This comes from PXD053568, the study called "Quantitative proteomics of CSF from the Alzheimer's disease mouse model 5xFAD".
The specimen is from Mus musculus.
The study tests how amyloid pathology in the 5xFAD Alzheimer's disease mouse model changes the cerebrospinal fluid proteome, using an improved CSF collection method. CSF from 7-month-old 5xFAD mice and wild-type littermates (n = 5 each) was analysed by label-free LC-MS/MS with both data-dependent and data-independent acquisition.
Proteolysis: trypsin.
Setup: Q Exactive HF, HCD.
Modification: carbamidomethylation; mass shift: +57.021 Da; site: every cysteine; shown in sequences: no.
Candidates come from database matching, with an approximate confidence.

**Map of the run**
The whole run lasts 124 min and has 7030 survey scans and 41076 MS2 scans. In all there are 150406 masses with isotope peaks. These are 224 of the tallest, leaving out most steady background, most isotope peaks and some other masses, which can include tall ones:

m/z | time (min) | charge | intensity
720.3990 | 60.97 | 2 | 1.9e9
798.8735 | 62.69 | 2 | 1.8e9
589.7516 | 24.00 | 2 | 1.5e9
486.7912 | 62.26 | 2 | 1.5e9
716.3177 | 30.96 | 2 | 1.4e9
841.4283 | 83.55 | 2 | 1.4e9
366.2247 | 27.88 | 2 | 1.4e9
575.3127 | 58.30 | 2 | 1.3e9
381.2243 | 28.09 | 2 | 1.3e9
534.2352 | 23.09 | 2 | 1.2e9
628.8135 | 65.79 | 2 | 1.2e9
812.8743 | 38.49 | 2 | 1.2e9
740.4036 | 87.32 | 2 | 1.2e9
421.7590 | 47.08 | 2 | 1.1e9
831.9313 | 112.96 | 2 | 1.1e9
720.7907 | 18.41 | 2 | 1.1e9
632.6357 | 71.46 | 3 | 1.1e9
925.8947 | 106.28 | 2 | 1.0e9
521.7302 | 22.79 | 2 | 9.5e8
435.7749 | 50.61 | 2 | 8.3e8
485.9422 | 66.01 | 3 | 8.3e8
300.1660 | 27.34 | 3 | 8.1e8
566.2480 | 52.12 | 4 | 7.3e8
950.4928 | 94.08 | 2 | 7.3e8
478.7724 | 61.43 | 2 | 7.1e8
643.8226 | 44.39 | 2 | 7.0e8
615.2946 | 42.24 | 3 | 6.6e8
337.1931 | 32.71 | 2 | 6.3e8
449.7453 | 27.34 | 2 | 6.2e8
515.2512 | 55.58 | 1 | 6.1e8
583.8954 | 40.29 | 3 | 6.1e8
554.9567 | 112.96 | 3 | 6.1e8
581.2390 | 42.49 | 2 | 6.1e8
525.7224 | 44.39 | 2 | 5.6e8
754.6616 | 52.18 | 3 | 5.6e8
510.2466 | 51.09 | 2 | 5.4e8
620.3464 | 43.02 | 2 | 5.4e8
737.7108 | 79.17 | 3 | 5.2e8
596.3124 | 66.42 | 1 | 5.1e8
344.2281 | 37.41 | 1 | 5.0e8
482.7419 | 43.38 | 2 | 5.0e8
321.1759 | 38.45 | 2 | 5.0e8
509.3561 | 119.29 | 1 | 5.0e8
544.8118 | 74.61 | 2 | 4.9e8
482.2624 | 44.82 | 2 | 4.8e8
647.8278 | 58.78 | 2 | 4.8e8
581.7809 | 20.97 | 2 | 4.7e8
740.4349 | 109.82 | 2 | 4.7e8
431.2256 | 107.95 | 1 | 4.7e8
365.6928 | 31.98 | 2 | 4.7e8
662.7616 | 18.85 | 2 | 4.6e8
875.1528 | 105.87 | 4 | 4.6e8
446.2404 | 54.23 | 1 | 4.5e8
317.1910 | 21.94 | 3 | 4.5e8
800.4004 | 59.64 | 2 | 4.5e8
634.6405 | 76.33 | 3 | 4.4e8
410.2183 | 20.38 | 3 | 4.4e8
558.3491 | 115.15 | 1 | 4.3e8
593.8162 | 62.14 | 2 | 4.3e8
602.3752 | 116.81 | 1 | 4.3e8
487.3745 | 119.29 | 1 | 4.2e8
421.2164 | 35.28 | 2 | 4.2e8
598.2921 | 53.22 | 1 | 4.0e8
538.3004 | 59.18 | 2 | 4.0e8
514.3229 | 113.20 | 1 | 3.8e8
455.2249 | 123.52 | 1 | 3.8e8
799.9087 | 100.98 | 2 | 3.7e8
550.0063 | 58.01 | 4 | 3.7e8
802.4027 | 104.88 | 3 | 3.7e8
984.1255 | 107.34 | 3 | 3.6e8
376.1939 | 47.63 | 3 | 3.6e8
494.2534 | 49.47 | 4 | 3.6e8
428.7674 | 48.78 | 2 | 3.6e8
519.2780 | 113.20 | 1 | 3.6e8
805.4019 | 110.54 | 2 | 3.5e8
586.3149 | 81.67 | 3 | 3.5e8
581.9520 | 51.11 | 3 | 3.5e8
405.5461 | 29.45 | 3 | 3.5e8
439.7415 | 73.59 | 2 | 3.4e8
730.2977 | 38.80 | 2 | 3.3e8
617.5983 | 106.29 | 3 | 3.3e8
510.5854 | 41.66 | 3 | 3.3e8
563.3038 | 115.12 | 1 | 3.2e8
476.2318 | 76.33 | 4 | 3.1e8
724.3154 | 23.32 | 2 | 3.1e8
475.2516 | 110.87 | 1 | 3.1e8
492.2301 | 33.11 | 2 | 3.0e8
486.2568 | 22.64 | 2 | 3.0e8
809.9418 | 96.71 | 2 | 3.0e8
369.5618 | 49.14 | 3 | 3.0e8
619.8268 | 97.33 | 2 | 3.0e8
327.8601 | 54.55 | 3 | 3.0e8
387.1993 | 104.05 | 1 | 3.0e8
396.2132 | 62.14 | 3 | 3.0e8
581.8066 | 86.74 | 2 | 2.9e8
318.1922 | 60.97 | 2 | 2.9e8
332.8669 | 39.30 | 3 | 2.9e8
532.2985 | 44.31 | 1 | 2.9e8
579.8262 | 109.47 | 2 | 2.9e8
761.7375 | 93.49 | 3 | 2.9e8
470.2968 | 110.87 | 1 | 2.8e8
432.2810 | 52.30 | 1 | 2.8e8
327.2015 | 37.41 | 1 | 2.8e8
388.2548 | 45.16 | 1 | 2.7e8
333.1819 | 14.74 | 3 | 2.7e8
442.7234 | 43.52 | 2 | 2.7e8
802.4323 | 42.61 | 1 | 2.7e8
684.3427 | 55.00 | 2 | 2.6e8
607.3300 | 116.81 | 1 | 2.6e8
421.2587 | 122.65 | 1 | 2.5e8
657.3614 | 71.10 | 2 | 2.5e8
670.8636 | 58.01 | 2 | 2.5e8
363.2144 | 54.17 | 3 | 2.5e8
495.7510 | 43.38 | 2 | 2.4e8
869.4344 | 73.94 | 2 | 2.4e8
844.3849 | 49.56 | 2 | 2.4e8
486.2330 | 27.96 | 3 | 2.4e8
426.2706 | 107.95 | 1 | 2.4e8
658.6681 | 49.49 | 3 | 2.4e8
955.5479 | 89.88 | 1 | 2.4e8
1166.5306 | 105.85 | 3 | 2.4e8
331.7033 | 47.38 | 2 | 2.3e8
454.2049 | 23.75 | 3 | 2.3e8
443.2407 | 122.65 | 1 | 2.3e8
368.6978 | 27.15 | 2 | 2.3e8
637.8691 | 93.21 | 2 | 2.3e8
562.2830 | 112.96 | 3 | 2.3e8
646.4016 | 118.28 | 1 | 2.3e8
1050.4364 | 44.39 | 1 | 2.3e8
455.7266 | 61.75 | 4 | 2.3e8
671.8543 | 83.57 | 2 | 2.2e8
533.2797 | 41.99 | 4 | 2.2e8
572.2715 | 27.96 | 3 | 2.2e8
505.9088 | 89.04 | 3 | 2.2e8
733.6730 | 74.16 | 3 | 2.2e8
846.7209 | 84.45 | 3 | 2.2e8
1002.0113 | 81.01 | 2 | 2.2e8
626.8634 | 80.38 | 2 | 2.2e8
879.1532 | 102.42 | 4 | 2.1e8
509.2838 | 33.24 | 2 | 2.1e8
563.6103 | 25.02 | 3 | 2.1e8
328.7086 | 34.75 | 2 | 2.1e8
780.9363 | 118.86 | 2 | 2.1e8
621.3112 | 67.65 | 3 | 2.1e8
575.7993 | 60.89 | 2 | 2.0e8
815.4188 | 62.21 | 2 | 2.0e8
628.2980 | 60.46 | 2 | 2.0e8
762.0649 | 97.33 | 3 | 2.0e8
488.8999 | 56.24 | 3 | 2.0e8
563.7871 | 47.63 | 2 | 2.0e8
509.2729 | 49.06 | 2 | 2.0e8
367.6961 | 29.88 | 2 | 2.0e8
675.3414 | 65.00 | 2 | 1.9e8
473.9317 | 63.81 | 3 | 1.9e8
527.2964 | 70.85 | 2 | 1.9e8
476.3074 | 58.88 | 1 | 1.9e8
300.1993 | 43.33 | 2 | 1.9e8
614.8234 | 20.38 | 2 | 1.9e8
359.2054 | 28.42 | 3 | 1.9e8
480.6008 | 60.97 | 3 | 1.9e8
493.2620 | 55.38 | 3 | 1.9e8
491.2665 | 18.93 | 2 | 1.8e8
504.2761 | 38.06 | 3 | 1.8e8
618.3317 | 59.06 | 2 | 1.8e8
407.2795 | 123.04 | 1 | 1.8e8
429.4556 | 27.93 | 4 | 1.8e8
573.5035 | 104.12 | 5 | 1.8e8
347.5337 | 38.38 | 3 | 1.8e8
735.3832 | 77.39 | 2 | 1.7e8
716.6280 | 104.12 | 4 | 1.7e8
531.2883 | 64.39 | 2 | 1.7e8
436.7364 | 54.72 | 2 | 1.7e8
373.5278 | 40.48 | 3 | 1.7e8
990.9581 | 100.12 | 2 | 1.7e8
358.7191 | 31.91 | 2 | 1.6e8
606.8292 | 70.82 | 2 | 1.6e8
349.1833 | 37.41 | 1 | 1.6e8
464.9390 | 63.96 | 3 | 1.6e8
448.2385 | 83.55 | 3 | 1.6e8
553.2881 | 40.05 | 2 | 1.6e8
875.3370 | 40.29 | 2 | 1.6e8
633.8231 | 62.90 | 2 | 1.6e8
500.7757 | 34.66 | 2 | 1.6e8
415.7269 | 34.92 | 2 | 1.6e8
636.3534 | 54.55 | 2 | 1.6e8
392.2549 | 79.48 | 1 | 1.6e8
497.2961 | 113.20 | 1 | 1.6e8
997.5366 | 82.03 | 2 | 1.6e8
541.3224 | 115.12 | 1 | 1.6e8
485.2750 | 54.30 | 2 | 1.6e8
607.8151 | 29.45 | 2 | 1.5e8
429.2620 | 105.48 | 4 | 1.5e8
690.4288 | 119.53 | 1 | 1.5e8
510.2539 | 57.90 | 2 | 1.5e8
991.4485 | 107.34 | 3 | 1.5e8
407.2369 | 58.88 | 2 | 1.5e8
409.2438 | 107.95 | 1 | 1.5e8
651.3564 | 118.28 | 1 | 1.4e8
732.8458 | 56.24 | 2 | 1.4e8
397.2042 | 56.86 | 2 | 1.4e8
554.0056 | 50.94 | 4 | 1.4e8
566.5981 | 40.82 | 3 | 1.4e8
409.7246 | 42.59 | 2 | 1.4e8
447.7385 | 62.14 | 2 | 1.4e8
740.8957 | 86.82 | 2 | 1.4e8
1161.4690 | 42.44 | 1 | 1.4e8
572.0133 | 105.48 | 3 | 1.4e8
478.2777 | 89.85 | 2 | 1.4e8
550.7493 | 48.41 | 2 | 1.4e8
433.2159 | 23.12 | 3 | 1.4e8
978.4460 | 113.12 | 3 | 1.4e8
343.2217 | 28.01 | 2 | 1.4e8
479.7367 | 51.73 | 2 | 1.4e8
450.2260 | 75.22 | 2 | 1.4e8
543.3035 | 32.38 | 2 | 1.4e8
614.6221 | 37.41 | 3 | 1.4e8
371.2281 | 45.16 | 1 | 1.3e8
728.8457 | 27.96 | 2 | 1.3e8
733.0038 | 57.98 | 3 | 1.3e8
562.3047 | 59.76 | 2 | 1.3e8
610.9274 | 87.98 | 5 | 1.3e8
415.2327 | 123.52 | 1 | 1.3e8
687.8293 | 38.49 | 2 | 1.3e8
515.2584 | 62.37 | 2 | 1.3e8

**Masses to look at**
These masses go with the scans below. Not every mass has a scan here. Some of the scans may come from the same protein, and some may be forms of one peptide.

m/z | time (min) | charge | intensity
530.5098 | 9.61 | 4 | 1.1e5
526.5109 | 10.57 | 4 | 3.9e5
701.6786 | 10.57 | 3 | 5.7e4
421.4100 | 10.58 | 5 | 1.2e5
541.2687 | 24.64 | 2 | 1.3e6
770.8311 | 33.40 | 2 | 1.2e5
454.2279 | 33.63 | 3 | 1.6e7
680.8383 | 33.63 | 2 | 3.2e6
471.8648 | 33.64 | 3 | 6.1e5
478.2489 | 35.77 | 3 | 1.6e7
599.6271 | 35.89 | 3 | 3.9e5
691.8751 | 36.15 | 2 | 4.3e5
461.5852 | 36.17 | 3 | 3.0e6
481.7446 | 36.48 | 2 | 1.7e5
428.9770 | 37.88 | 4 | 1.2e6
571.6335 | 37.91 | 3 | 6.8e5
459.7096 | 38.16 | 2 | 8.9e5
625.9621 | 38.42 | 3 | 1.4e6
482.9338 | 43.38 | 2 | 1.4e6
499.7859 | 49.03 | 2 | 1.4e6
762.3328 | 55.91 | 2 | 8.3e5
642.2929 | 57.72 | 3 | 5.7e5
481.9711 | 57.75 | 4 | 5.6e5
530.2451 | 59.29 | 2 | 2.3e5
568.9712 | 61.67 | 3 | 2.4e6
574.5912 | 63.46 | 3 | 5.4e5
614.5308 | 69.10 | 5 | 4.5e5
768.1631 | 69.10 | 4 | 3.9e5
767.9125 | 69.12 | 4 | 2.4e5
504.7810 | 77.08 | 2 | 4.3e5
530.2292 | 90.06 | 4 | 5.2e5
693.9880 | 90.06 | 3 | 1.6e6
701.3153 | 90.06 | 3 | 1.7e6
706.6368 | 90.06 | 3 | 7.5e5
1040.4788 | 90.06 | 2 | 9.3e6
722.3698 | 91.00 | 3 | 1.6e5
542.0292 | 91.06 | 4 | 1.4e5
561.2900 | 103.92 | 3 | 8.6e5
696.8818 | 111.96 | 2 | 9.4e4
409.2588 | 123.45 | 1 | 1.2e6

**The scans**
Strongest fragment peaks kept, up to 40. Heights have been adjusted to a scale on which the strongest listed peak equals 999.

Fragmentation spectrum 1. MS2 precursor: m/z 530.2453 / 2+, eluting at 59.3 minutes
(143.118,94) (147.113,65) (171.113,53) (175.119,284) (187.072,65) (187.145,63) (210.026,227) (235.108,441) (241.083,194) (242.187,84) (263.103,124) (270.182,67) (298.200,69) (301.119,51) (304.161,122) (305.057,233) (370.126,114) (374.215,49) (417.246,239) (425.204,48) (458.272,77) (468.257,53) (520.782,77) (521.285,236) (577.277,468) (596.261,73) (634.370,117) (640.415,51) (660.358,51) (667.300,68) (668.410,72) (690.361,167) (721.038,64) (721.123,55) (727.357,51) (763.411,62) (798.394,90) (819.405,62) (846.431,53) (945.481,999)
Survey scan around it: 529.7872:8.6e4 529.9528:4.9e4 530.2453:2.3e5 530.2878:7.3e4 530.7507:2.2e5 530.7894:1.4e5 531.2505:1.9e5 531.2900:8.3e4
Best hit: (-17.03)-QEELCLER (very high)
Peaks accounted for: y1 (175.119) | b2 (241.083) | y2 (304.161) | b3 (370.126) | y3 (417.246) | y4 (577.277) | y5 (690.361) | y6 (819.405)

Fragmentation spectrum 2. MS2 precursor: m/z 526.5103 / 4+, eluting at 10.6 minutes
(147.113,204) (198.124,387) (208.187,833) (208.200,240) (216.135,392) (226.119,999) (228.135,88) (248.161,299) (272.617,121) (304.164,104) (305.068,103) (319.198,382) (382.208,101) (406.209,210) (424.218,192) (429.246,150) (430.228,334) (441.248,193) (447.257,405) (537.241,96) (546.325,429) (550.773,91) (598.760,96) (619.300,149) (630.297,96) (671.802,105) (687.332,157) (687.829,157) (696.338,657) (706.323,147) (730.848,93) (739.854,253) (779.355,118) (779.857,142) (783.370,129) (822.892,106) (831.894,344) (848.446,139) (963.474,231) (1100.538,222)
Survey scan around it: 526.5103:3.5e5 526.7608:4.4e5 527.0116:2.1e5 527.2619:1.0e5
Best hit: SKPQPSSPGHHDSSQVQATK (very high)
Peaks accounted for: y1 (147.113) | b2-H2O (198.124) | b2 (216.135) | internal PQ (226.119) | internal QV (228.135) | y2 (248.161) | b6-H2O^2 (304.164) | y3 (319.198) | b4-NH3 (424.218) | y4-H2O (429.246) | y4-NH3 (430.228) | b4 (441.248) | y4 (447.257) | y5 (546.325) | y10^2 (550.773) | y11^2 (619.300) | y13-H2O^2 (687.332) | y13-NH3^2 (687.829) | y13^2 (696.338) | b14-H2O^2 (706.323) | y14-H2O^2 (730.848) | y14^2 (739.854) | b15^2 (779.355) | b15^2 isotope (779.857) | y15^2 (783.370) | y16-H2O^2 (822.892) | y16^2 (831.894) | y8 (848.446) | y9 (963.474) | y10 (1100.538)

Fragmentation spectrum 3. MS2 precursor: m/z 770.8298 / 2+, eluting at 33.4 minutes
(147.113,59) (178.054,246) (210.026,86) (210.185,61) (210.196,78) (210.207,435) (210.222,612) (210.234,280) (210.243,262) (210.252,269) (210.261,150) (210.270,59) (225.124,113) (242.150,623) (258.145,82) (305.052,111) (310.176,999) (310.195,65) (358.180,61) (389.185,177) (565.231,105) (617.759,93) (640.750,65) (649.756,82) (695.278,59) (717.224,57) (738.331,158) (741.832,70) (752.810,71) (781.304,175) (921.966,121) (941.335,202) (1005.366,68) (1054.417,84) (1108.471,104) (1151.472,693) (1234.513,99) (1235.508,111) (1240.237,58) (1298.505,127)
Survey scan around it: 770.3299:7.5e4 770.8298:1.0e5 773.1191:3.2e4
Best hit: LQM(+15.99)PICSECEEK with an M+1 precursor (very high)
Peaks accounted for: y1 (147.113) | b2-NH3 (225.124) | b2 (242.150) | y2-H2O (258.145) | internal M(+15.99)PI (358.180) | b3 (389.185) | y4 (565.231) | y10-CH4SO^2 (617.759) | y10-H2O^2 (640.750) | y10^2 (649.756) | p-CH4SO^2 (738.331) | y6 (781.304) | y7 (941.335) | y8 (1054.417) | y9 (1151.472) | y10-CH4SO (1234.513) | y10-CH4SO isotope (1235.508) | y10 (1298.505)

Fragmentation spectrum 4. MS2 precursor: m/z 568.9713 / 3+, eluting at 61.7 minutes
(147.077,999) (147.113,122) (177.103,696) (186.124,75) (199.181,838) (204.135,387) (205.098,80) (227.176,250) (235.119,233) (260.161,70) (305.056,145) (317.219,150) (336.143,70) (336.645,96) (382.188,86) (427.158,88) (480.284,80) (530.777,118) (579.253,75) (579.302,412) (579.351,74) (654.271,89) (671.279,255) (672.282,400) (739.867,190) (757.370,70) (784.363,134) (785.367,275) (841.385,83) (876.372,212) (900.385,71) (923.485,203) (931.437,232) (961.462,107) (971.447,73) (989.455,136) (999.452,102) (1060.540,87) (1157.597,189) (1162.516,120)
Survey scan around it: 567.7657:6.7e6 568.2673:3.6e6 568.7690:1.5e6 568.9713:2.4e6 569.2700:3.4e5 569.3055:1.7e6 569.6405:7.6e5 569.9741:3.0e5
Best hit: LLASYPHTQDVYIGK (very high)
Peaks accounted for: y1 (147.113) | y2-H2O (186.124) | a2 (199.181) | y2 (204.135) | b2 (227.176) | y3 (317.219) | y4 (480.284) | y9^2 (530.777) | internal PHTQD (579.253) | y10^2 (579.302) | y5 (579.351) | y13^2 (739.867) | y8 (923.485) | y9 (1060.540) | y10 (1157.597)

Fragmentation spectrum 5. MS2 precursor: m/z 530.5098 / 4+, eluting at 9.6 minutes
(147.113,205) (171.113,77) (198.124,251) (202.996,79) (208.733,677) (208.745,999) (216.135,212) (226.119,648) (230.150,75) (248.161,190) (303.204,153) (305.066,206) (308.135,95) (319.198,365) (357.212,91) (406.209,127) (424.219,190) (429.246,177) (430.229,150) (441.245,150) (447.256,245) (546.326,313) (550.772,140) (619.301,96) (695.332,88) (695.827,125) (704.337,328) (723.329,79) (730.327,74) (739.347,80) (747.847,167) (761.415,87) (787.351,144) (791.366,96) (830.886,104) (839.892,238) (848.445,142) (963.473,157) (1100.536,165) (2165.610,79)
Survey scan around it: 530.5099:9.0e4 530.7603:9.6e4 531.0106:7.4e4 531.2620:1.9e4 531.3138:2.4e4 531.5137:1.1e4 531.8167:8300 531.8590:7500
Compared with scan 2, the neutral mass is about 16.00 Da heavier. Shared peaks include that scan's y3, y4, y5, y8, y9, y10, y10^2 and y11^2. Shifted by that mass, divided by the ion's charge: that scan's b15^2 to 787.351, y13^2 to 704.337, y14^2 to 747.847, y15^2 to 791.366, y16^2 to 839.892.
Best hit: SKPQPSSP(+15.99)GHHDSSQVQATK (moderate)
Peaks accounted for: y1 (147.113) | b2-H2O (198.124) | b2 (216.135) | internal PQ (226.119) | y2-H2O (230.150) | y2 (248.161) | internal P(+15.99)GH (308.135) | y3 (319.198) | b4-NH3 (424.219) | y4-H2O (429.246) | y4-NH3 (430.229) | b4 (441.245) | y4 (447.256) | y5 (546.326) | y10^2 (550.772) | y11^2 (619.301) | b7-NH3 (695.332) | y13-NH3^2 (695.827) | y13^2 (704.337) | b14^2 (723.329) | y14^2 (747.847) | y7 (761.415) | b15^2 (787.351) | y15^2 (791.366) | y16-H2O^2 (830.886) | y16^2 (839.892) | y8 (848.445) | y9 (963.473) | y10 (1100.536)

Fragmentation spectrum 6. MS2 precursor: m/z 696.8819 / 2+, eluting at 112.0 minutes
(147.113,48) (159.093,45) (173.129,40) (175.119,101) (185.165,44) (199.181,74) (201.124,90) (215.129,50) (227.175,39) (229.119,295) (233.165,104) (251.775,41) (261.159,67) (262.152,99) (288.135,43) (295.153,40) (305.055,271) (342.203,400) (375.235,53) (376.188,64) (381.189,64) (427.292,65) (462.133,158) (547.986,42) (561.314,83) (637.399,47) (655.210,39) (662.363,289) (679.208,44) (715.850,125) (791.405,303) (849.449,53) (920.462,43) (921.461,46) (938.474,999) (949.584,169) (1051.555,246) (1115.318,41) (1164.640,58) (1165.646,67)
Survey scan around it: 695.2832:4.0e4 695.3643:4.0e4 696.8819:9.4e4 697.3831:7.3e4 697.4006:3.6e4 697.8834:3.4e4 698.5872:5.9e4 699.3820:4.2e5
Best hit: LDLLFETWISR (very high)
Peaks accounted for: immonium W (159.093) | y1 (175.119) | internal LL-CO (199.181) | a2 (201.124) | internal LL (227.175) | b2 (229.119) | internal LF-CO (233.165) | internal LF (261.159) | y2 (262.152) | internal TW (288.135) | b3 (342.203) | y3 (375.235) | y4 (561.314) | y5 (662.363) | y6 (791.405) | y7-H2O (920.462) | y7-H2O isotope (921.461) | y7 (938.474) | y8 (1051.555) | y9 (1164.640) | y9 isotope (1165.646)

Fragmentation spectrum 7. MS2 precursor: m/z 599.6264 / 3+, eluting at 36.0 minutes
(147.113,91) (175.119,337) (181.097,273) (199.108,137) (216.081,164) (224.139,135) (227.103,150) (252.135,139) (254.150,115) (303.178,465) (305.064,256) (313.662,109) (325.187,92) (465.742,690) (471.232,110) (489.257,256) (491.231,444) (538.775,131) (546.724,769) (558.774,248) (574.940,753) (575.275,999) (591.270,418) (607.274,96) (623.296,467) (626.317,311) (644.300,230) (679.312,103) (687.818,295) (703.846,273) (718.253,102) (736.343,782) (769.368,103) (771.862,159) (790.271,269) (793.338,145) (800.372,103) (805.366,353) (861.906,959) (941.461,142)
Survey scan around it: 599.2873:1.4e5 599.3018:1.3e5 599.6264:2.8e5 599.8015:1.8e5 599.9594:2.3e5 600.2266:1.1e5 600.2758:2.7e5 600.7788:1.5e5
Best hit: no peptide assigned

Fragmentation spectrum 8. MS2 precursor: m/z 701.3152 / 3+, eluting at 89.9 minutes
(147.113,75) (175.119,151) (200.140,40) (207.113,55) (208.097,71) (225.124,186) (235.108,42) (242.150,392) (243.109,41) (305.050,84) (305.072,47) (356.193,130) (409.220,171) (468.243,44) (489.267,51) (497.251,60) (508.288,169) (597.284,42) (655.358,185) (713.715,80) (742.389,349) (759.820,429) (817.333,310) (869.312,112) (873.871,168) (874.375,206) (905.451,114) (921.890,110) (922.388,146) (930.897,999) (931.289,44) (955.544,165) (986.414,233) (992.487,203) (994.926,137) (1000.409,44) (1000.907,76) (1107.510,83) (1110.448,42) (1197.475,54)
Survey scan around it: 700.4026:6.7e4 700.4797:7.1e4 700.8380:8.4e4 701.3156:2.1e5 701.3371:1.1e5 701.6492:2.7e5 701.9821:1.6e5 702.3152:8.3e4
Best hit: LQNLDGTCADSYSFVFSR plus a sodium ion in place of a proton (+21.982 Da), site not determined (high)
Peaks accounted for: y1 (175.119) | internal SF-CO (207.113) | b2-NH3 (225.124) | internal SF (235.108) | b2 (242.150) | internal QN (243.109) | b3 (356.193) | y3 (409.220) | y4 (508.288) | y5 (655.358) | y6 (742.389) | y13^2 (759.820) | y14^2 (817.333) | y15^2 (873.871) | y15^2 isotope (874.375) | y7 (905.451) | y16-H2O^2 (921.890) | y16-NH3^2 (922.388) | y16^2 (930.897) | y17-NH3^2 (986.414) | y8 (992.487) | y17^2 (994.926) | b10 (1110.448) | b11 (1197.475)

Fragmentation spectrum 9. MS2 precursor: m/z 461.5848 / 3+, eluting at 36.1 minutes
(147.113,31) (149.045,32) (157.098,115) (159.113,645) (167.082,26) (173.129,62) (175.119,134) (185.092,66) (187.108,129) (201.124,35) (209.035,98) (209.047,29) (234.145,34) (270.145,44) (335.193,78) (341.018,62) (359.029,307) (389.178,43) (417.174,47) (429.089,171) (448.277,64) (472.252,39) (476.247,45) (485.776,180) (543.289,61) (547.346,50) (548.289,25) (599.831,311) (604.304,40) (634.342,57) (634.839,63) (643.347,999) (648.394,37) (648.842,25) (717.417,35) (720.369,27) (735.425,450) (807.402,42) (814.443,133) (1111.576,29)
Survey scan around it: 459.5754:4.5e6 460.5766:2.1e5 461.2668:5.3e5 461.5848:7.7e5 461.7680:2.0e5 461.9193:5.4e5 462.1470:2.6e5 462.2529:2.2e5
Best hit: PSLDRPIQATER (very high)
Peaks accounted for: a2 (157.098) | b2-H2O (167.082) | internal SL-CO (173.129) | y1 (175.119) | b2 (185.092) | internal SL (201.124) | internal SLDR (472.252) | y4 (476.247) | y8^2 (485.776) | y9^2 (543.289) | y10^2 (599.831) | y5 (604.304) | y11-H2O^2 (634.342) | y11-NH3^2 (634.839) | y11^2 (643.347) | y7 (814.443)

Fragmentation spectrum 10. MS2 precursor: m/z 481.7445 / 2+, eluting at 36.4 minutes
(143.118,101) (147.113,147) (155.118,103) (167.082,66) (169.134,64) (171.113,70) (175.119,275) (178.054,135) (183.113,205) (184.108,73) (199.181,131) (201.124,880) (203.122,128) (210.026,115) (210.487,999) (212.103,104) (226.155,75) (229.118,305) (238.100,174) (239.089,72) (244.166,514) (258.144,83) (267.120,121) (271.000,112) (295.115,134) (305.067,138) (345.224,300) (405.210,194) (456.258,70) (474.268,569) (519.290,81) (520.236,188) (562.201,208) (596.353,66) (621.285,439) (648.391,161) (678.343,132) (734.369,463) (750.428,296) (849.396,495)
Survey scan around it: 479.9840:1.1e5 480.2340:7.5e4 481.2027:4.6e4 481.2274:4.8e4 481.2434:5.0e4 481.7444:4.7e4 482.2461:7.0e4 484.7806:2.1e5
Best hit: IDITDTER (very high)
Peaks accounted for: y1 (175.119) | a2 (201.124) | b2 (229.118) | y3 (405.210) | y4 (520.236) | y5 (621.285) | y6 (734.369) | y7 (849.396)

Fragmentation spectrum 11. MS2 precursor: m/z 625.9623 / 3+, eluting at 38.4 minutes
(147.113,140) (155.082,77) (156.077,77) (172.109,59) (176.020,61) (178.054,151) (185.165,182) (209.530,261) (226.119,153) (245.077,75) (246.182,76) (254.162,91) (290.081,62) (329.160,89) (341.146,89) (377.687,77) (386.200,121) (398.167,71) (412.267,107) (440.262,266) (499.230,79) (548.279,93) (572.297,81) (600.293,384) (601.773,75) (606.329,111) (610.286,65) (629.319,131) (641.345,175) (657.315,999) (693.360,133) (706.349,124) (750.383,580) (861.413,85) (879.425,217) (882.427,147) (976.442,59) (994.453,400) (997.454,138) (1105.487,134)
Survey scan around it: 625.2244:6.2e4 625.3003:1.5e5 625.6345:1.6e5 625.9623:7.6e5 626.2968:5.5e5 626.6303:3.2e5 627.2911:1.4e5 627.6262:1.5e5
Best hit: RPSVCGPQDEGSSCLVK (very high)
Peaks accounted for: y1 (147.113) | internal GP (155.082) | internal PQ (226.119) | internal DE (245.077) | y2 (246.182) | b2 (254.162) | b6^2 (329.160) | internal PQD (341.146) | b7^2 (377.687) | internal GPQD (398.167) | a4 (412.267) | b4 (440.262) | b9^2 (499.230) | a5 (572.297) | b5 (600.293) | y11-NH3^2 (601.773) | y5 (606.329) | y11^2 (610.286) | a6 (629.319) | b6 (657.315) | y6 (693.360) | y7 (750.383) | y8-H2O (861.413) | y8 (879.425) | b8 (882.427) | y9-H2O (976.442) | y9 (994.453) | b9 (997.454) | y10-NH3 (1105.487)

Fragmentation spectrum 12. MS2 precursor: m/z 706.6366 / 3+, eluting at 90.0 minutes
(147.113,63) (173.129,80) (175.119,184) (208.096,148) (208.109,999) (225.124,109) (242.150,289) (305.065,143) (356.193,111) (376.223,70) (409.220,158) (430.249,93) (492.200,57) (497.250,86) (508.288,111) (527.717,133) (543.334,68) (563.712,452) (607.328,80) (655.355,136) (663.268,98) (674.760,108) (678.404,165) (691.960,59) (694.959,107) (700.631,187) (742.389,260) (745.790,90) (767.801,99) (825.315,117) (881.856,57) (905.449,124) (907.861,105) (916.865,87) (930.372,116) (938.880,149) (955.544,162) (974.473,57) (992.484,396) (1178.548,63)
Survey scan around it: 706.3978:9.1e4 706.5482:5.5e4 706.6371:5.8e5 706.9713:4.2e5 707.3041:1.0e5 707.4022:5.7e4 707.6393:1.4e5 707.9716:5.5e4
Compared with scan 8, the neutral mass is about 15.96 Da heavier. The peaks in common include scan 8's b3, y1, y3, y4, y5, y6, y7 and y8. Shifted by that mass, divided by the ion's charge: scan 8's y13^2 to 767.801, y14^2 to 825.315, y15^2 to 881.856, y16^2 to 938.880.
Best hit: LQNLDGTCADSYSFVFSR with a calcium ion in place of two protons (+37.947 Da) (unlocalised) (high)
Peaks accounted for: y1 (175.119) | b2-NH3 (225.124) | b2 (242.150) | b3 (356.193) | y3 (409.220) | y4 (508.288) | y5 (655.355) | p-H2O^3 (700.631) | y6 (742.389) | y13^2 (767.801) | y14^2 (825.315) | y15^2 (881.856) | y7 (905.449) | y16-NH3^2 (930.372) | y16^2 (938.880) | y8-H2O (974.473) | y8 (992.484)

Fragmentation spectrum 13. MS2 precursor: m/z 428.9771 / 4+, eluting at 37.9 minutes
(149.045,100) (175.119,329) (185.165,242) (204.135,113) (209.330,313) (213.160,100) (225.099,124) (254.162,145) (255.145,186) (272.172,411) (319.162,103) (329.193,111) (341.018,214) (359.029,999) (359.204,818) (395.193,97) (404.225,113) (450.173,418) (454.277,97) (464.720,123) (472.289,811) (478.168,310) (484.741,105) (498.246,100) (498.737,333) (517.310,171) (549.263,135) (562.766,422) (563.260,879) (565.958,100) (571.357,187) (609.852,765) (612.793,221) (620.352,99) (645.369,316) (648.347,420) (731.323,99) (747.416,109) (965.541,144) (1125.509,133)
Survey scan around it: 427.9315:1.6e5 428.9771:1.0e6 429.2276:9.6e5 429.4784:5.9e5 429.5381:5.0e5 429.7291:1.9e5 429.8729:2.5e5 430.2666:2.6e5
Best hit: QGDGHPRPPAEVLSPR (high)
Peaks accounted for: y1 (175.119) | internal VL-CO (185.165) | internal VL (213.160) | y2-H2O (254.162) | y2-NH3 (255.145) | y2 (272.172) | y3 (359.204) | internal PPAE (395.193) | y4-H2O (454.277) | y4 (472.289) | b5-NH3 (478.168) | b10-H2O^2 (498.246) | b10-NH3^2 (498.737) | b11-H2O^2 (562.766) | b11-NH3^2 (563.260) | y5 (571.357) | y11^2 (609.852) | b12-NH3^2 (612.793) | internal PRPPAE (648.347) | b7-NH3 (731.323) | y9 (965.541) | b11-NH3 (1125.509)

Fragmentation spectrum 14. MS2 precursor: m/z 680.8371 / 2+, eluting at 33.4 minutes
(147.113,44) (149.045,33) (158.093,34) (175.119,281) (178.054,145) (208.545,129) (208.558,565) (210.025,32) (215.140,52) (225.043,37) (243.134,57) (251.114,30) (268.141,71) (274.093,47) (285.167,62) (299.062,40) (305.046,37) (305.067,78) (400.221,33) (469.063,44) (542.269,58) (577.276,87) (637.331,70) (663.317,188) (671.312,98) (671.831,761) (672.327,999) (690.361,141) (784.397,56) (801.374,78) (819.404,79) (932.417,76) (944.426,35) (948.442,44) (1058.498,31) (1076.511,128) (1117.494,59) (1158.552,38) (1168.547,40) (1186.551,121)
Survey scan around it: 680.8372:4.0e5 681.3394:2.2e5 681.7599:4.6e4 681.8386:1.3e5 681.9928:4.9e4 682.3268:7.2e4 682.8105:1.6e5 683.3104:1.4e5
Against scan 1, this peptide measures about 301.18 Da heavier. Recurring here: that scan's y1, y4, y5 and y6. Moved by the same mass: scan 1's b2 to 542.269 (b4 here), b3 to 671.312 (b5 here).
Best hit: QRQEELCLER (very high)
Peaks accounted for: y1-NH3 (158.093) | y1 (175.119) | internal EL-CO (215.140) | internal EL (243.134) | b2-NH3 (268.141) | b2 (285.167) | y3-NH3 (400.221) | b4 (542.269) | y4 (577.276) | b5 (671.312) | p-H2O^2 (671.831) | p-NH3^2 (672.327) | y5 (690.361) | b6 (784.397) | y6 (819.404) | b7 (944.426) | y7 (948.442) | y8-H2O (1058.498) | y8 (1076.511) | a9 (1158.552) | b9-H2O (1168.547) | b9 (1186.551)

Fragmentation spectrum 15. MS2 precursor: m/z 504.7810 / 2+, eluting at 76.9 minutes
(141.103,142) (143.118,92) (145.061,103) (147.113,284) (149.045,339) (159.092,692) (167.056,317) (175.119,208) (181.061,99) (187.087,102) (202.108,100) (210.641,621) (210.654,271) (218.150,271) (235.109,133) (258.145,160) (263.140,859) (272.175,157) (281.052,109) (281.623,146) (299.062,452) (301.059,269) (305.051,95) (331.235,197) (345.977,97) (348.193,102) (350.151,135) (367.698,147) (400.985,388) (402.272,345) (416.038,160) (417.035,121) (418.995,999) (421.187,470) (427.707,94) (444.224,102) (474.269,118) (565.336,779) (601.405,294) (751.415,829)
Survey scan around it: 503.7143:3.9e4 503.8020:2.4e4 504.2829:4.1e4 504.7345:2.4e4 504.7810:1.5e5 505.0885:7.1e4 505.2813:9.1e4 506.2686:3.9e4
Best hit: SGLWYAIAK (very high)
Peaks accounted for: b2 (145.061) | y1 (147.113) | immonium W (159.092) | y2 (218.150) | b3 (258.145) | y3 (331.235) | internal YAI (348.193) | y6-NH3^2 (367.698) | y4 (402.272) | internal WYA (421.187) | b4 (444.224) | y5 (565.336) | y6 (751.415)

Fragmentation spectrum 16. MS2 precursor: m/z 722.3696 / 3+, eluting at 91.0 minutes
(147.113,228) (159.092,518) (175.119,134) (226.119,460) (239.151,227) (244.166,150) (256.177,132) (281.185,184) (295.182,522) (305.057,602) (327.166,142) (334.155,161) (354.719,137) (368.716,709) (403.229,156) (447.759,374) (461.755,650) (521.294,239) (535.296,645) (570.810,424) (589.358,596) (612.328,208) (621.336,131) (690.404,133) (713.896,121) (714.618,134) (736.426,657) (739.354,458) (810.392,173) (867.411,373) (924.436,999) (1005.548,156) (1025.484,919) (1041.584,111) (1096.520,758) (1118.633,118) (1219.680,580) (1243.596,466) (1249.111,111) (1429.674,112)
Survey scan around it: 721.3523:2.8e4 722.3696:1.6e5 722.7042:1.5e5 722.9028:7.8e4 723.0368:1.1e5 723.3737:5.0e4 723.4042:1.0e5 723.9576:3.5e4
Best hit: VRPVHFWFATGGAGFCISR (very high)
Peaks accounted for: immonium W (159.092) | y1 (175.119) | b2-NH3 (239.151) | b2 (256.177) | b5^2 (295.182) | internal FW (334.155) | b6^2 (368.716) | b7^2 (461.755) | b8^2 (535.296) | b9^2 (570.810) | b5 (589.358) | b10-H2O^2 (612.328) | b10^2 (621.336) | b6 (736.426) | y6 (739.354) | y7 (810.392) | y8 (867.411) | y9 (924.436) | y10 (1025.484) | y11 (1096.520) | y12 (1243.596) | y13 (1429.674)

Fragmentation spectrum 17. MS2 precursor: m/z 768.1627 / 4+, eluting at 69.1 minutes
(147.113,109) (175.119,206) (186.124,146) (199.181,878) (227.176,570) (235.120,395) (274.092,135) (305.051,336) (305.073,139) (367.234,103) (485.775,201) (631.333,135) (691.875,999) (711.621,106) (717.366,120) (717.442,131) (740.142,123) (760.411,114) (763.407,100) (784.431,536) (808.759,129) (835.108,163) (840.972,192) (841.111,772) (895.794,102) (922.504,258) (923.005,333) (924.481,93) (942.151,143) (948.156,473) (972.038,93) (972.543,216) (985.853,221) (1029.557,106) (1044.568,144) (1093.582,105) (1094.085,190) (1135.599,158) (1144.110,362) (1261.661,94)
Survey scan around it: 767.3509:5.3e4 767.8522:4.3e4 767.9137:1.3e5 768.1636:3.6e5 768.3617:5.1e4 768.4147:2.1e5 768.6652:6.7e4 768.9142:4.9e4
Best hit: LLASYPHTQDVYIGKPSLDRPIQATER with an M+1 precursor (very high)
Peaks accounted for: y1 (175.119) | internal GK (186.124) | a2 (199.181) | b2 (227.176) | internal PH (235.120) | b4-H2O (367.234) | y8^2 (485.775) | y12^2 (691.875) | p-H2O^4 (763.407) | y14^2 (784.431) | y21^3 (808.759) | y15^2 (840.972) | y22^3 (841.111) | y16^2 (922.504) | y16^2 isotope (923.005) | y24^3 (924.481) | y25^3 (948.156) | y17^2 (972.038) | y17^2 isotope (972.543) | y26^3 (985.853) | y18^2 (1029.557) | y19^2 (1093.582) | y19^2 isotope (1094.085) | y20-NH3^2 (1135.599) | y20^2 (1144.110)

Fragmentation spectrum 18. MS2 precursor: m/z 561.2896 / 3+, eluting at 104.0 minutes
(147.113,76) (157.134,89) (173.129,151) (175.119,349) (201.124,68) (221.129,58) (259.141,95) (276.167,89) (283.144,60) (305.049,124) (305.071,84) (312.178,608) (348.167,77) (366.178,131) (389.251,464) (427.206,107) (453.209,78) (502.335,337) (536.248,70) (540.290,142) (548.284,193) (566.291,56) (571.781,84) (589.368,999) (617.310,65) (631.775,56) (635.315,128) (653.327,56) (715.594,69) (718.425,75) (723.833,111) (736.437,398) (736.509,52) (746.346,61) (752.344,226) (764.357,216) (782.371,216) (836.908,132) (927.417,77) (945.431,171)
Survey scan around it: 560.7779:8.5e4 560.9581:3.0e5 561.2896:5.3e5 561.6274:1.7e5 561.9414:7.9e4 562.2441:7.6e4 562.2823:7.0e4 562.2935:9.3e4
Best hit: EVHSLSEYFSLLTR with an M+1 precursor (high)
Peaks accounted for: y1 (175.119) | a2 (201.124) | y2-NH3 (259.141) | y2 (276.167) | b3-H2O (348.167) | b3 (366.178) | y3 (389.251) | b4 (453.209) | y4 (502.335) | b5-H2O (548.284) | b5 (566.291) | y5 (589.368) | b6-H2O (635.315) | b6 (653.327) | y6-H2O (718.425) | y6 (736.437) | b7-H2O (764.357) | b7 (782.371) | b8-H2O (927.417) | b8 (945.431)

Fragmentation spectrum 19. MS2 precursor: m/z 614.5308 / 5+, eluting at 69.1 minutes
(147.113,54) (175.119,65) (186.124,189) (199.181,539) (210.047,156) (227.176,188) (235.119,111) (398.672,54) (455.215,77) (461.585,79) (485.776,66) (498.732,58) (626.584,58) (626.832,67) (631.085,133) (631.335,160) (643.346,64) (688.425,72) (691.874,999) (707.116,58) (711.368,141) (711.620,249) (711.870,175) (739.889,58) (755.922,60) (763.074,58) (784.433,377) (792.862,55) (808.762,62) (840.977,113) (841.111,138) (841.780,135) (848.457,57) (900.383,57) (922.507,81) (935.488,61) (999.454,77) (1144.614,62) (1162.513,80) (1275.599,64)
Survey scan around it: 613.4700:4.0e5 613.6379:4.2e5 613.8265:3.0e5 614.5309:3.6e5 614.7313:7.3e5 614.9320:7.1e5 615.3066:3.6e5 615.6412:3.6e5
Compared with scan 9, this peptide measures about 1685.89 Da heavier. Shared peaks include scan 9's y1, y8^2 and y11^2.
Best hit: LLASYPHTQDVYIGKPSLDRPIQATER (high)
Peaks accounted for: y1 (175.119) | internal GK (186.124) | a2 (199.181) | b2 (227.176) | internal PH (235.119) | y12^3 (461.585) | y8^2 (485.776) | y11^2 (643.346) | y12^2 (691.874) | y13^2 (755.922) | y20^3 (763.074) | y14^2 (784.433) | y21^3 (808.762) | y15^2 (840.977) | y22^3 (841.111) | y16^2 (922.507)

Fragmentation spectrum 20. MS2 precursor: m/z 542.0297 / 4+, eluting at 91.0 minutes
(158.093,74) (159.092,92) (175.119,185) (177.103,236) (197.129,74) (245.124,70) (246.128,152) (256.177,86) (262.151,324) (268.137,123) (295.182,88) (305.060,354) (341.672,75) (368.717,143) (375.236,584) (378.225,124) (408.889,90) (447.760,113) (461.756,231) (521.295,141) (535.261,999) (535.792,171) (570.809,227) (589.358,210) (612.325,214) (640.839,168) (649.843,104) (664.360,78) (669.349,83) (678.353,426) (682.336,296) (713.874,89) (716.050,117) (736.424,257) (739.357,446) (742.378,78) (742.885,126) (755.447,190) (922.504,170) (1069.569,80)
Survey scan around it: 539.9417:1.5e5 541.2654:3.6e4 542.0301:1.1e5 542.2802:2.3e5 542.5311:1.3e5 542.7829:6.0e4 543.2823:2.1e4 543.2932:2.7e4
Same neutral mass as scan 16, at another charge and at about the same time. Recurring here: that scan's b5, b5^2, b6, b6^2, b7^2, b9^2, y1 and y6.
Best hit: VRPVHFWFATGGAGFCISR (very high)
Peaks accounted for: y1-NH3 (158.093) | immonium W (159.092) | y1 (175.119) | internal PV (197.129) | y2-NH3 (245.124) | b2 (256.177) | y2 (262.151) | y4^2 (268.137) | b5^2 (295.182) | y5^2 (341.672) | b6^2 (368.717) | y3 (375.236) | b7^2 (461.756) | y4 (535.261) | b9^2 (570.809) | b5 (589.358) | b10-H2O^2 (612.325) | b11-H2O^2 (640.839) | b11^2 (649.843) | b12-H2O^2 (669.349) | b12^2 (678.353) | y5 (682.336) | b13^2 (713.874) | b6 (736.424) | y6 (739.357) | b14^2 (742.378) | b14^2 isotope (742.885) | b7 (922.504) | b8 (1069.569)

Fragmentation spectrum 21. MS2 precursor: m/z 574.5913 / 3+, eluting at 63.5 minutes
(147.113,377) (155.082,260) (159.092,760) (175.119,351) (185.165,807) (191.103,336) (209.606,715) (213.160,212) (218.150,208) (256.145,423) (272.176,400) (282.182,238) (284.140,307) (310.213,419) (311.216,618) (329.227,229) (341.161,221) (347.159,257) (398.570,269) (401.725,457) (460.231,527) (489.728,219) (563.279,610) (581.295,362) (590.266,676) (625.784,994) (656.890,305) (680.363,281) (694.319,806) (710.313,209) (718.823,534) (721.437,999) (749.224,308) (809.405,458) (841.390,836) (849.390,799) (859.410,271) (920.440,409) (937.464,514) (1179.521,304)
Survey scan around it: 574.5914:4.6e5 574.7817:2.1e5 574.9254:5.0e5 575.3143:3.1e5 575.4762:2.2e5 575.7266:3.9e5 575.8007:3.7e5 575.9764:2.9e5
Best hit: MGPWASGGHFMSTAER (very high)
Peaks accounted for: immonium W (159.092) | y1 (175.119) | internal GPW (341.161) | y8^2 (489.728) | y5 (563.279) | y11^2 (590.266) | y12^2 (625.784) | y6 (694.319) | y13-NH3^2 (710.313) | y13^2 (718.823) | y7 (841.390) | y11 (1179.521)

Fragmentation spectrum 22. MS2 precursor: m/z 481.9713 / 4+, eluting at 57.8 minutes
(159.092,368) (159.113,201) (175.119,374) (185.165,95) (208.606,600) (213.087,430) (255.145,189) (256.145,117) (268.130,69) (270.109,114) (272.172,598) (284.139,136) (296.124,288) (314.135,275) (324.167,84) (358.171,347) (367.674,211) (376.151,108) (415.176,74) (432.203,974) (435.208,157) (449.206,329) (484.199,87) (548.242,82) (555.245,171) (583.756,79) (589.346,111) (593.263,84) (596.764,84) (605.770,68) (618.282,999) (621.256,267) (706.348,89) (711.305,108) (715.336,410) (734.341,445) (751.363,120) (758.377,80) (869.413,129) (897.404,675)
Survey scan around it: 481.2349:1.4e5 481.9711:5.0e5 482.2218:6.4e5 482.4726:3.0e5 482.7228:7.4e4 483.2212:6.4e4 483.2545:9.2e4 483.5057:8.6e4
Best hit: SVHCHLYPDTPWCPR (very high)
Peaks accounted for: immonium W (159.092) | a2 (159.113) | y1 (175.119) | internal PD (213.087) | y2-NH3 (255.145) | internal PW-CO (256.145) | y2 (272.172) | internal PW (284.139) | internal PDT-H2O (296.124) | internal PDT (314.135) | b3 (324.167) | y5^2 (358.171) | b6^2 (367.674) | internal YPD (376.151) | y3-NH3 (415.176) | y3 (432.203) | b7^2 (449.206) | b4 (484.199) | internal HCHL (548.242) | b9^2 (555.245) | a5 (593.263) | b10-H2O^2 (596.764) | b10^2 (605.770) | y4 (618.282) | b5 (621.256) | a6 (706.348) | y5 (715.336) | b6 (734.341) | a7 (869.413) | b7 (897.404)

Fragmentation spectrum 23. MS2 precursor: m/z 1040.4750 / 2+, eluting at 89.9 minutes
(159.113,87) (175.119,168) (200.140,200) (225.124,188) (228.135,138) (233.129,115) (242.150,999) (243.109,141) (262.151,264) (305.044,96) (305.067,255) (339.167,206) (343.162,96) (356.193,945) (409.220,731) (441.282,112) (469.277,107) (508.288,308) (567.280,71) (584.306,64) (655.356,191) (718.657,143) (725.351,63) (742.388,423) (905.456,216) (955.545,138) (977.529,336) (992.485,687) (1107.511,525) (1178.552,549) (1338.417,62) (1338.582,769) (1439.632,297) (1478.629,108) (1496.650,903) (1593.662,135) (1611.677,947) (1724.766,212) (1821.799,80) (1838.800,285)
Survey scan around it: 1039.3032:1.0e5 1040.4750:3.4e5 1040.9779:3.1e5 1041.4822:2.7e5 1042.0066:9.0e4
Relative to scan 8, this peptide measures about 21.99 Da lighter. The peaks in common include scan 8's b3, y1, y3, y4, y5, y6, y7 and y8.
Best hit: LQNLDGTCADSYSFVFSR (very high)
Peaks accounted for: y1 (175.119) | internal NL-CO (200.140) | b2-NH3 (225.124) | internal NL (228.135) | b2 (242.150) | internal QN (243.109) | y2 (262.151) | b3-NH3 (339.167) | internal NLD (343.162) | b3 (356.193) | y3 (409.220) | a4 (441.282) | b4 (469.277) | y4 (508.288) | b5-NH3 (567.280) | b5 (584.306) | y5 (655.356) | b7-NH3 (725.351) | y6 (742.388) | y7 (905.456) | y8 (992.485) | y9 (1107.511) | y10 (1178.552) | y12 (1439.632) | y13-H2O (1478.629) | y13 (1496.650) | y14-H2O (1593.662) | y14 (1611.677) | y15 (1724.766) | y16 (1838.800)

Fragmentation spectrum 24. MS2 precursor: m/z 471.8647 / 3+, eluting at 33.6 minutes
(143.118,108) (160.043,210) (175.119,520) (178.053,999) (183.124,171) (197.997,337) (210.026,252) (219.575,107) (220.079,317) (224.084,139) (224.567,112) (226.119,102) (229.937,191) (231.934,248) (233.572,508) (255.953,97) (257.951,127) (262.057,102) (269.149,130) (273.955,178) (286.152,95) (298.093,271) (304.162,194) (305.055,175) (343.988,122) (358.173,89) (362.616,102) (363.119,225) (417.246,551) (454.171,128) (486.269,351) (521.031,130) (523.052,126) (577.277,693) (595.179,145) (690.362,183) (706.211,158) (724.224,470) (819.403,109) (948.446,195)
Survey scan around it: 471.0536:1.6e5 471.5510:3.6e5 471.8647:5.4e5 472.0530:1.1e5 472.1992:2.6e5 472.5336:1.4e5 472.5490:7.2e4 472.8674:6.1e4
Best hit: none found

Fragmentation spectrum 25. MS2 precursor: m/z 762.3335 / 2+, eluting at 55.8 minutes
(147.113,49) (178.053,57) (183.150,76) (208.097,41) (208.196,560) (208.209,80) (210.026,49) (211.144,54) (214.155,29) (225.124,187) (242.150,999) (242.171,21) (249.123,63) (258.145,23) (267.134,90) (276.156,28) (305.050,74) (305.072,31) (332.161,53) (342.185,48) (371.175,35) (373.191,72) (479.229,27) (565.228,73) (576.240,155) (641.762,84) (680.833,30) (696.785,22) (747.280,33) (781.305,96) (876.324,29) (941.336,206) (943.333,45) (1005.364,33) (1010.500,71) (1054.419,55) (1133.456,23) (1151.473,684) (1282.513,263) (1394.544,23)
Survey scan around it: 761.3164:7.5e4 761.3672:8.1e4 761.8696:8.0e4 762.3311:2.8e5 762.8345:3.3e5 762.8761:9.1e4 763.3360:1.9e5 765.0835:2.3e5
Best hit: LQMPICSECEEK (very high)
Peaks accounted for: y1 (147.113) | internal PI-CO (183.150) | internal PI (211.144) | a2 (214.155) | b2-NH3 (225.124) | b2 (242.150) | y2-H2O (258.145) | y2 (276.156) | internal MPI (342.185) | internal PIC (371.175) | b3 (373.191) | y4 (565.228) | y9^2 (576.240) | y10^2 (641.762) | y11-H2O^2 (696.785) | internal PICSEC (747.280) | y6 (781.305) | y7 (941.336) | y8 (1054.419) | y9-H2O (1133.456) | y9 (1151.473) | y10 (1282.513)

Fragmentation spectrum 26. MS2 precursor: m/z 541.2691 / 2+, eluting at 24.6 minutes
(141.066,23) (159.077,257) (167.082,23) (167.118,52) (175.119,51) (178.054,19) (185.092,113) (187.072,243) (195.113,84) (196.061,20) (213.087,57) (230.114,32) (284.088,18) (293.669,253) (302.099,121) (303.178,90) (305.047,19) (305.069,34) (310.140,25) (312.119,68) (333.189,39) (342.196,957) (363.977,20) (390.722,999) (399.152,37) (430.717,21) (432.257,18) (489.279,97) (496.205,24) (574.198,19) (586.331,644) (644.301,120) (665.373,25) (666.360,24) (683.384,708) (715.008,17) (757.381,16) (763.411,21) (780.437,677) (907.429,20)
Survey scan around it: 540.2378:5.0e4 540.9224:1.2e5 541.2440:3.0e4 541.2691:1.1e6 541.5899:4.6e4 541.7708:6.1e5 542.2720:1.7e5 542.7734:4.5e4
Best hit: DADPPPGVASR (very high)
Peaks accounted for: a2 (159.077) | internal PP-CO (167.118) | y1 (175.119) | internal DP-CO (185.092) | b2 (187.072) | internal PP (195.113) | internal DP (213.087) | b3-H2O (284.088) | y6^2 (293.669) | b3 (302.099) | internal DPP (310.140) | y3 (333.189) | y7^2 (342.196) | y8^2 (390.722) | b4 (399.152) | y4 (432.257) | y5 (489.279) | b5 (496.205) | y6 (586.331) | y7-H2O (665.373) | y7-NH3 (666.360) | y7 (683.384) | y8-NH3 (763.411) | y8 (780.437)

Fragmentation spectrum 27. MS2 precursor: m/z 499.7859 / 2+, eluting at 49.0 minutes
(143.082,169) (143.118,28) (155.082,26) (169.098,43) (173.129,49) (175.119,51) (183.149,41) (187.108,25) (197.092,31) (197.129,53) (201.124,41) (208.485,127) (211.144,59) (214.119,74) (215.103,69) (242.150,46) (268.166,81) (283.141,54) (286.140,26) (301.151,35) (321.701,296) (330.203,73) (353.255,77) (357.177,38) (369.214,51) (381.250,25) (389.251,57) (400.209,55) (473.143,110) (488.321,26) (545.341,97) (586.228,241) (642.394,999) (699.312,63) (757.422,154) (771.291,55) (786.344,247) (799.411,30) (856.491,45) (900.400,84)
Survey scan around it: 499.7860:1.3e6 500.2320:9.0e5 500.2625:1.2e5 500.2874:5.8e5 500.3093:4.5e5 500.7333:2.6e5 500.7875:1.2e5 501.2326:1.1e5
Best hit: AAVDPGVLTR (very high)
Peaks accounted for: b2 (143.082) | internal PG (155.082) | y1 (175.119) | internal VD-CO (187.108) | internal VD (215.103) | b3 (242.150) | internal AVD (286.140) | y6^2 (321.701) | b4 (357.177) | y3 (389.251) | y4 (488.321) | y5 (545.341) | y6 (642.394) | y7 (757.422) | y8 (856.491)

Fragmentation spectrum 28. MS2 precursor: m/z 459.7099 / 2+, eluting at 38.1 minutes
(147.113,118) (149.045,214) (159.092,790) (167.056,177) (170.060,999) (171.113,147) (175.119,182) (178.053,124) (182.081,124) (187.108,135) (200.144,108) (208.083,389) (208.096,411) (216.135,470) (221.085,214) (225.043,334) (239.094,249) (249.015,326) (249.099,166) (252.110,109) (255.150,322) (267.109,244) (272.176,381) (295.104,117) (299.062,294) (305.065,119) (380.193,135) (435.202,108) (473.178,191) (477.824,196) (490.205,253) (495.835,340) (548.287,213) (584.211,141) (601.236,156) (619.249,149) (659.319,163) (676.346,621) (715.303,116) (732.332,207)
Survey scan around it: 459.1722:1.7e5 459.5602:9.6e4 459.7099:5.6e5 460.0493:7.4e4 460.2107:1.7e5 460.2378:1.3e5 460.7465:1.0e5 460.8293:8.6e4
Best hit: WIEHNGY (high)
Peaks accounted for: immonium W (159.092) | y1 (182.081) | a2 (272.176) | internal IEH (380.193) | y4-NH3 (473.178) | y4 (490.205) | y5-H2O (601.236) | y5 (619.249) | y6-NH3 (715.303) | y6 (732.332)

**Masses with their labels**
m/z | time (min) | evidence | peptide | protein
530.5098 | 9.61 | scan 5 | SKPQPSSP(+15.99)GHHDSSQVQATK (uncertain) | Luzp2, if the peptide is right
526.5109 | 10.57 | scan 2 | SKPQPSSPGHHDSSQVQATK | Luzp2
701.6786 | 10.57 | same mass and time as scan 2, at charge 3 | SKPQPSSPGHHDSSQVQATK | Luzp2
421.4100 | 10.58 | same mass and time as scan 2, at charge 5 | SKPQPSSPGHHDSSQVQATK | Luzp2
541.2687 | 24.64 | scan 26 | DADPPPGVASR | Lfng
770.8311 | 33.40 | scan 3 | LQM(+15.99)PICSECEEK with an M+1 precursor | Luzp2
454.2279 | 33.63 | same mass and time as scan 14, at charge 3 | QRQEELCLER | Rbp4
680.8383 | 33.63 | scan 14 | QRQEELCLER | Rbp4
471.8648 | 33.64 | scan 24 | no label | -
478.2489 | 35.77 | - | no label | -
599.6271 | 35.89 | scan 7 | no label | -
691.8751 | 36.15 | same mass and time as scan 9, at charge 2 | PSLDRPIQATER | Lfng
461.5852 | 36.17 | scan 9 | PSLDRPIQATER | Lfng
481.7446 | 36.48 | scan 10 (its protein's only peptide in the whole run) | IDITDTER | Cdhr1 (rests on one peptide)
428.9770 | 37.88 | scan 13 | QGDGHPRPPAEVLSPR | Lfng
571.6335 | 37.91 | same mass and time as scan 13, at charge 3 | QGDGHPRPPAEVLSPR | Lfng
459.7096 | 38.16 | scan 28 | WIEHNGY | Rbp4
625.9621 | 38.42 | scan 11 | RPSVCGPQDEGSSCLVK | Luzp2
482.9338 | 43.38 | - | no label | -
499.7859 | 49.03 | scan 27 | AAVDPGVLTR | Lfng
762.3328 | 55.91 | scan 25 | LQMPICSECEEK | Luzp2
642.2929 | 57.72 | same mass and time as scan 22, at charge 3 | SVHCHLYPDTPWCPR | Lfng
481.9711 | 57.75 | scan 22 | SVHCHLYPDTPWCPR | Lfng
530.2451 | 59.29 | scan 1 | (-17.03)-QEELCLER | Rbp4
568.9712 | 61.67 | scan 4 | LLASYPHTQDVYIGK | Lfng
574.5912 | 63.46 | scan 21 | MGPWASGGHFMSTAER | Lfng
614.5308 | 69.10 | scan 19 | LLASYPHTQDVYIGKPSLDRPIQATER | Lfng
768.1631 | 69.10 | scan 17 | LLASYPHTQDVYIGKPSLDRPIQATER with an M+1 precursor | Lfng
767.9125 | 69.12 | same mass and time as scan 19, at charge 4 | LLASYPHTQDVYIGKPSLDRPIQATER | Lfng
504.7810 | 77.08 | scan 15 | SGLWYAIAK | Rbp4
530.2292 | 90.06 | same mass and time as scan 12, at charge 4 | LQNLDGTCADSYSFVFSR, carrying a calcium ion in place of two protons (+37.947 Da) at an undetermined site | Rbp4
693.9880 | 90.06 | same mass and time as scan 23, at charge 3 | LQNLDGTCADSYSFVFSR | Rbp4
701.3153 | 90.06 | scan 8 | LQNLDGTCADSYSFVFSR with a sodium ion in place of a proton (+21.982 Da) (unlocalised) | Rbp4
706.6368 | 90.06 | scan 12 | LQNLDGTCADSYSFVFSR plus a calcium ion in place of two protons (+37.947 Da), site not determined | Rbp4
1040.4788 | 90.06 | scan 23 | LQNLDGTCADSYSFVFSR | Rbp4
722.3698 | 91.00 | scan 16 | VRPVHFWFATGGAGFCISR | Lfng
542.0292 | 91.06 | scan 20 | VRPVHFWFATGGAGFCISR | Lfng
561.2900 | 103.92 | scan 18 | EVHSLSEYFSLLTR with an M+1 precursor | Lfng
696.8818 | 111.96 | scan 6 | LDLLFETWISR | Lfng
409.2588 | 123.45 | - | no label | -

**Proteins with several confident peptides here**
- Scans 1, 8, 12, 14, 15, 23 and 28: 5 peptides of Retinol-binding protein 4 (Rbp4, Q00724). These scans cover residues 39-47, 140-157, 172-181 and 185-191 of its 201 residues.
- Scans 2, 3, 11 and 25: 3 peptides of Leucine zipper protein 2 (Luzp2, Q8BGY3). These scans cover residues 253-272, 277-293 and 313-324 of its 345 residues. Scan 5 may belong here too.
- Scans 4, 6, 9, 13, 16, 17, 18, 19, 20, 21, 22, 26 and 27: 11 peptides of Beta-1,3-N-acetylglucosaminyltransferase lunatic fringe (Lfng, O09010). These scans cover residues 59-82, 86-112, 129-139, 212-238, 244-262, 268-283 and 360-374 of its 378 residues.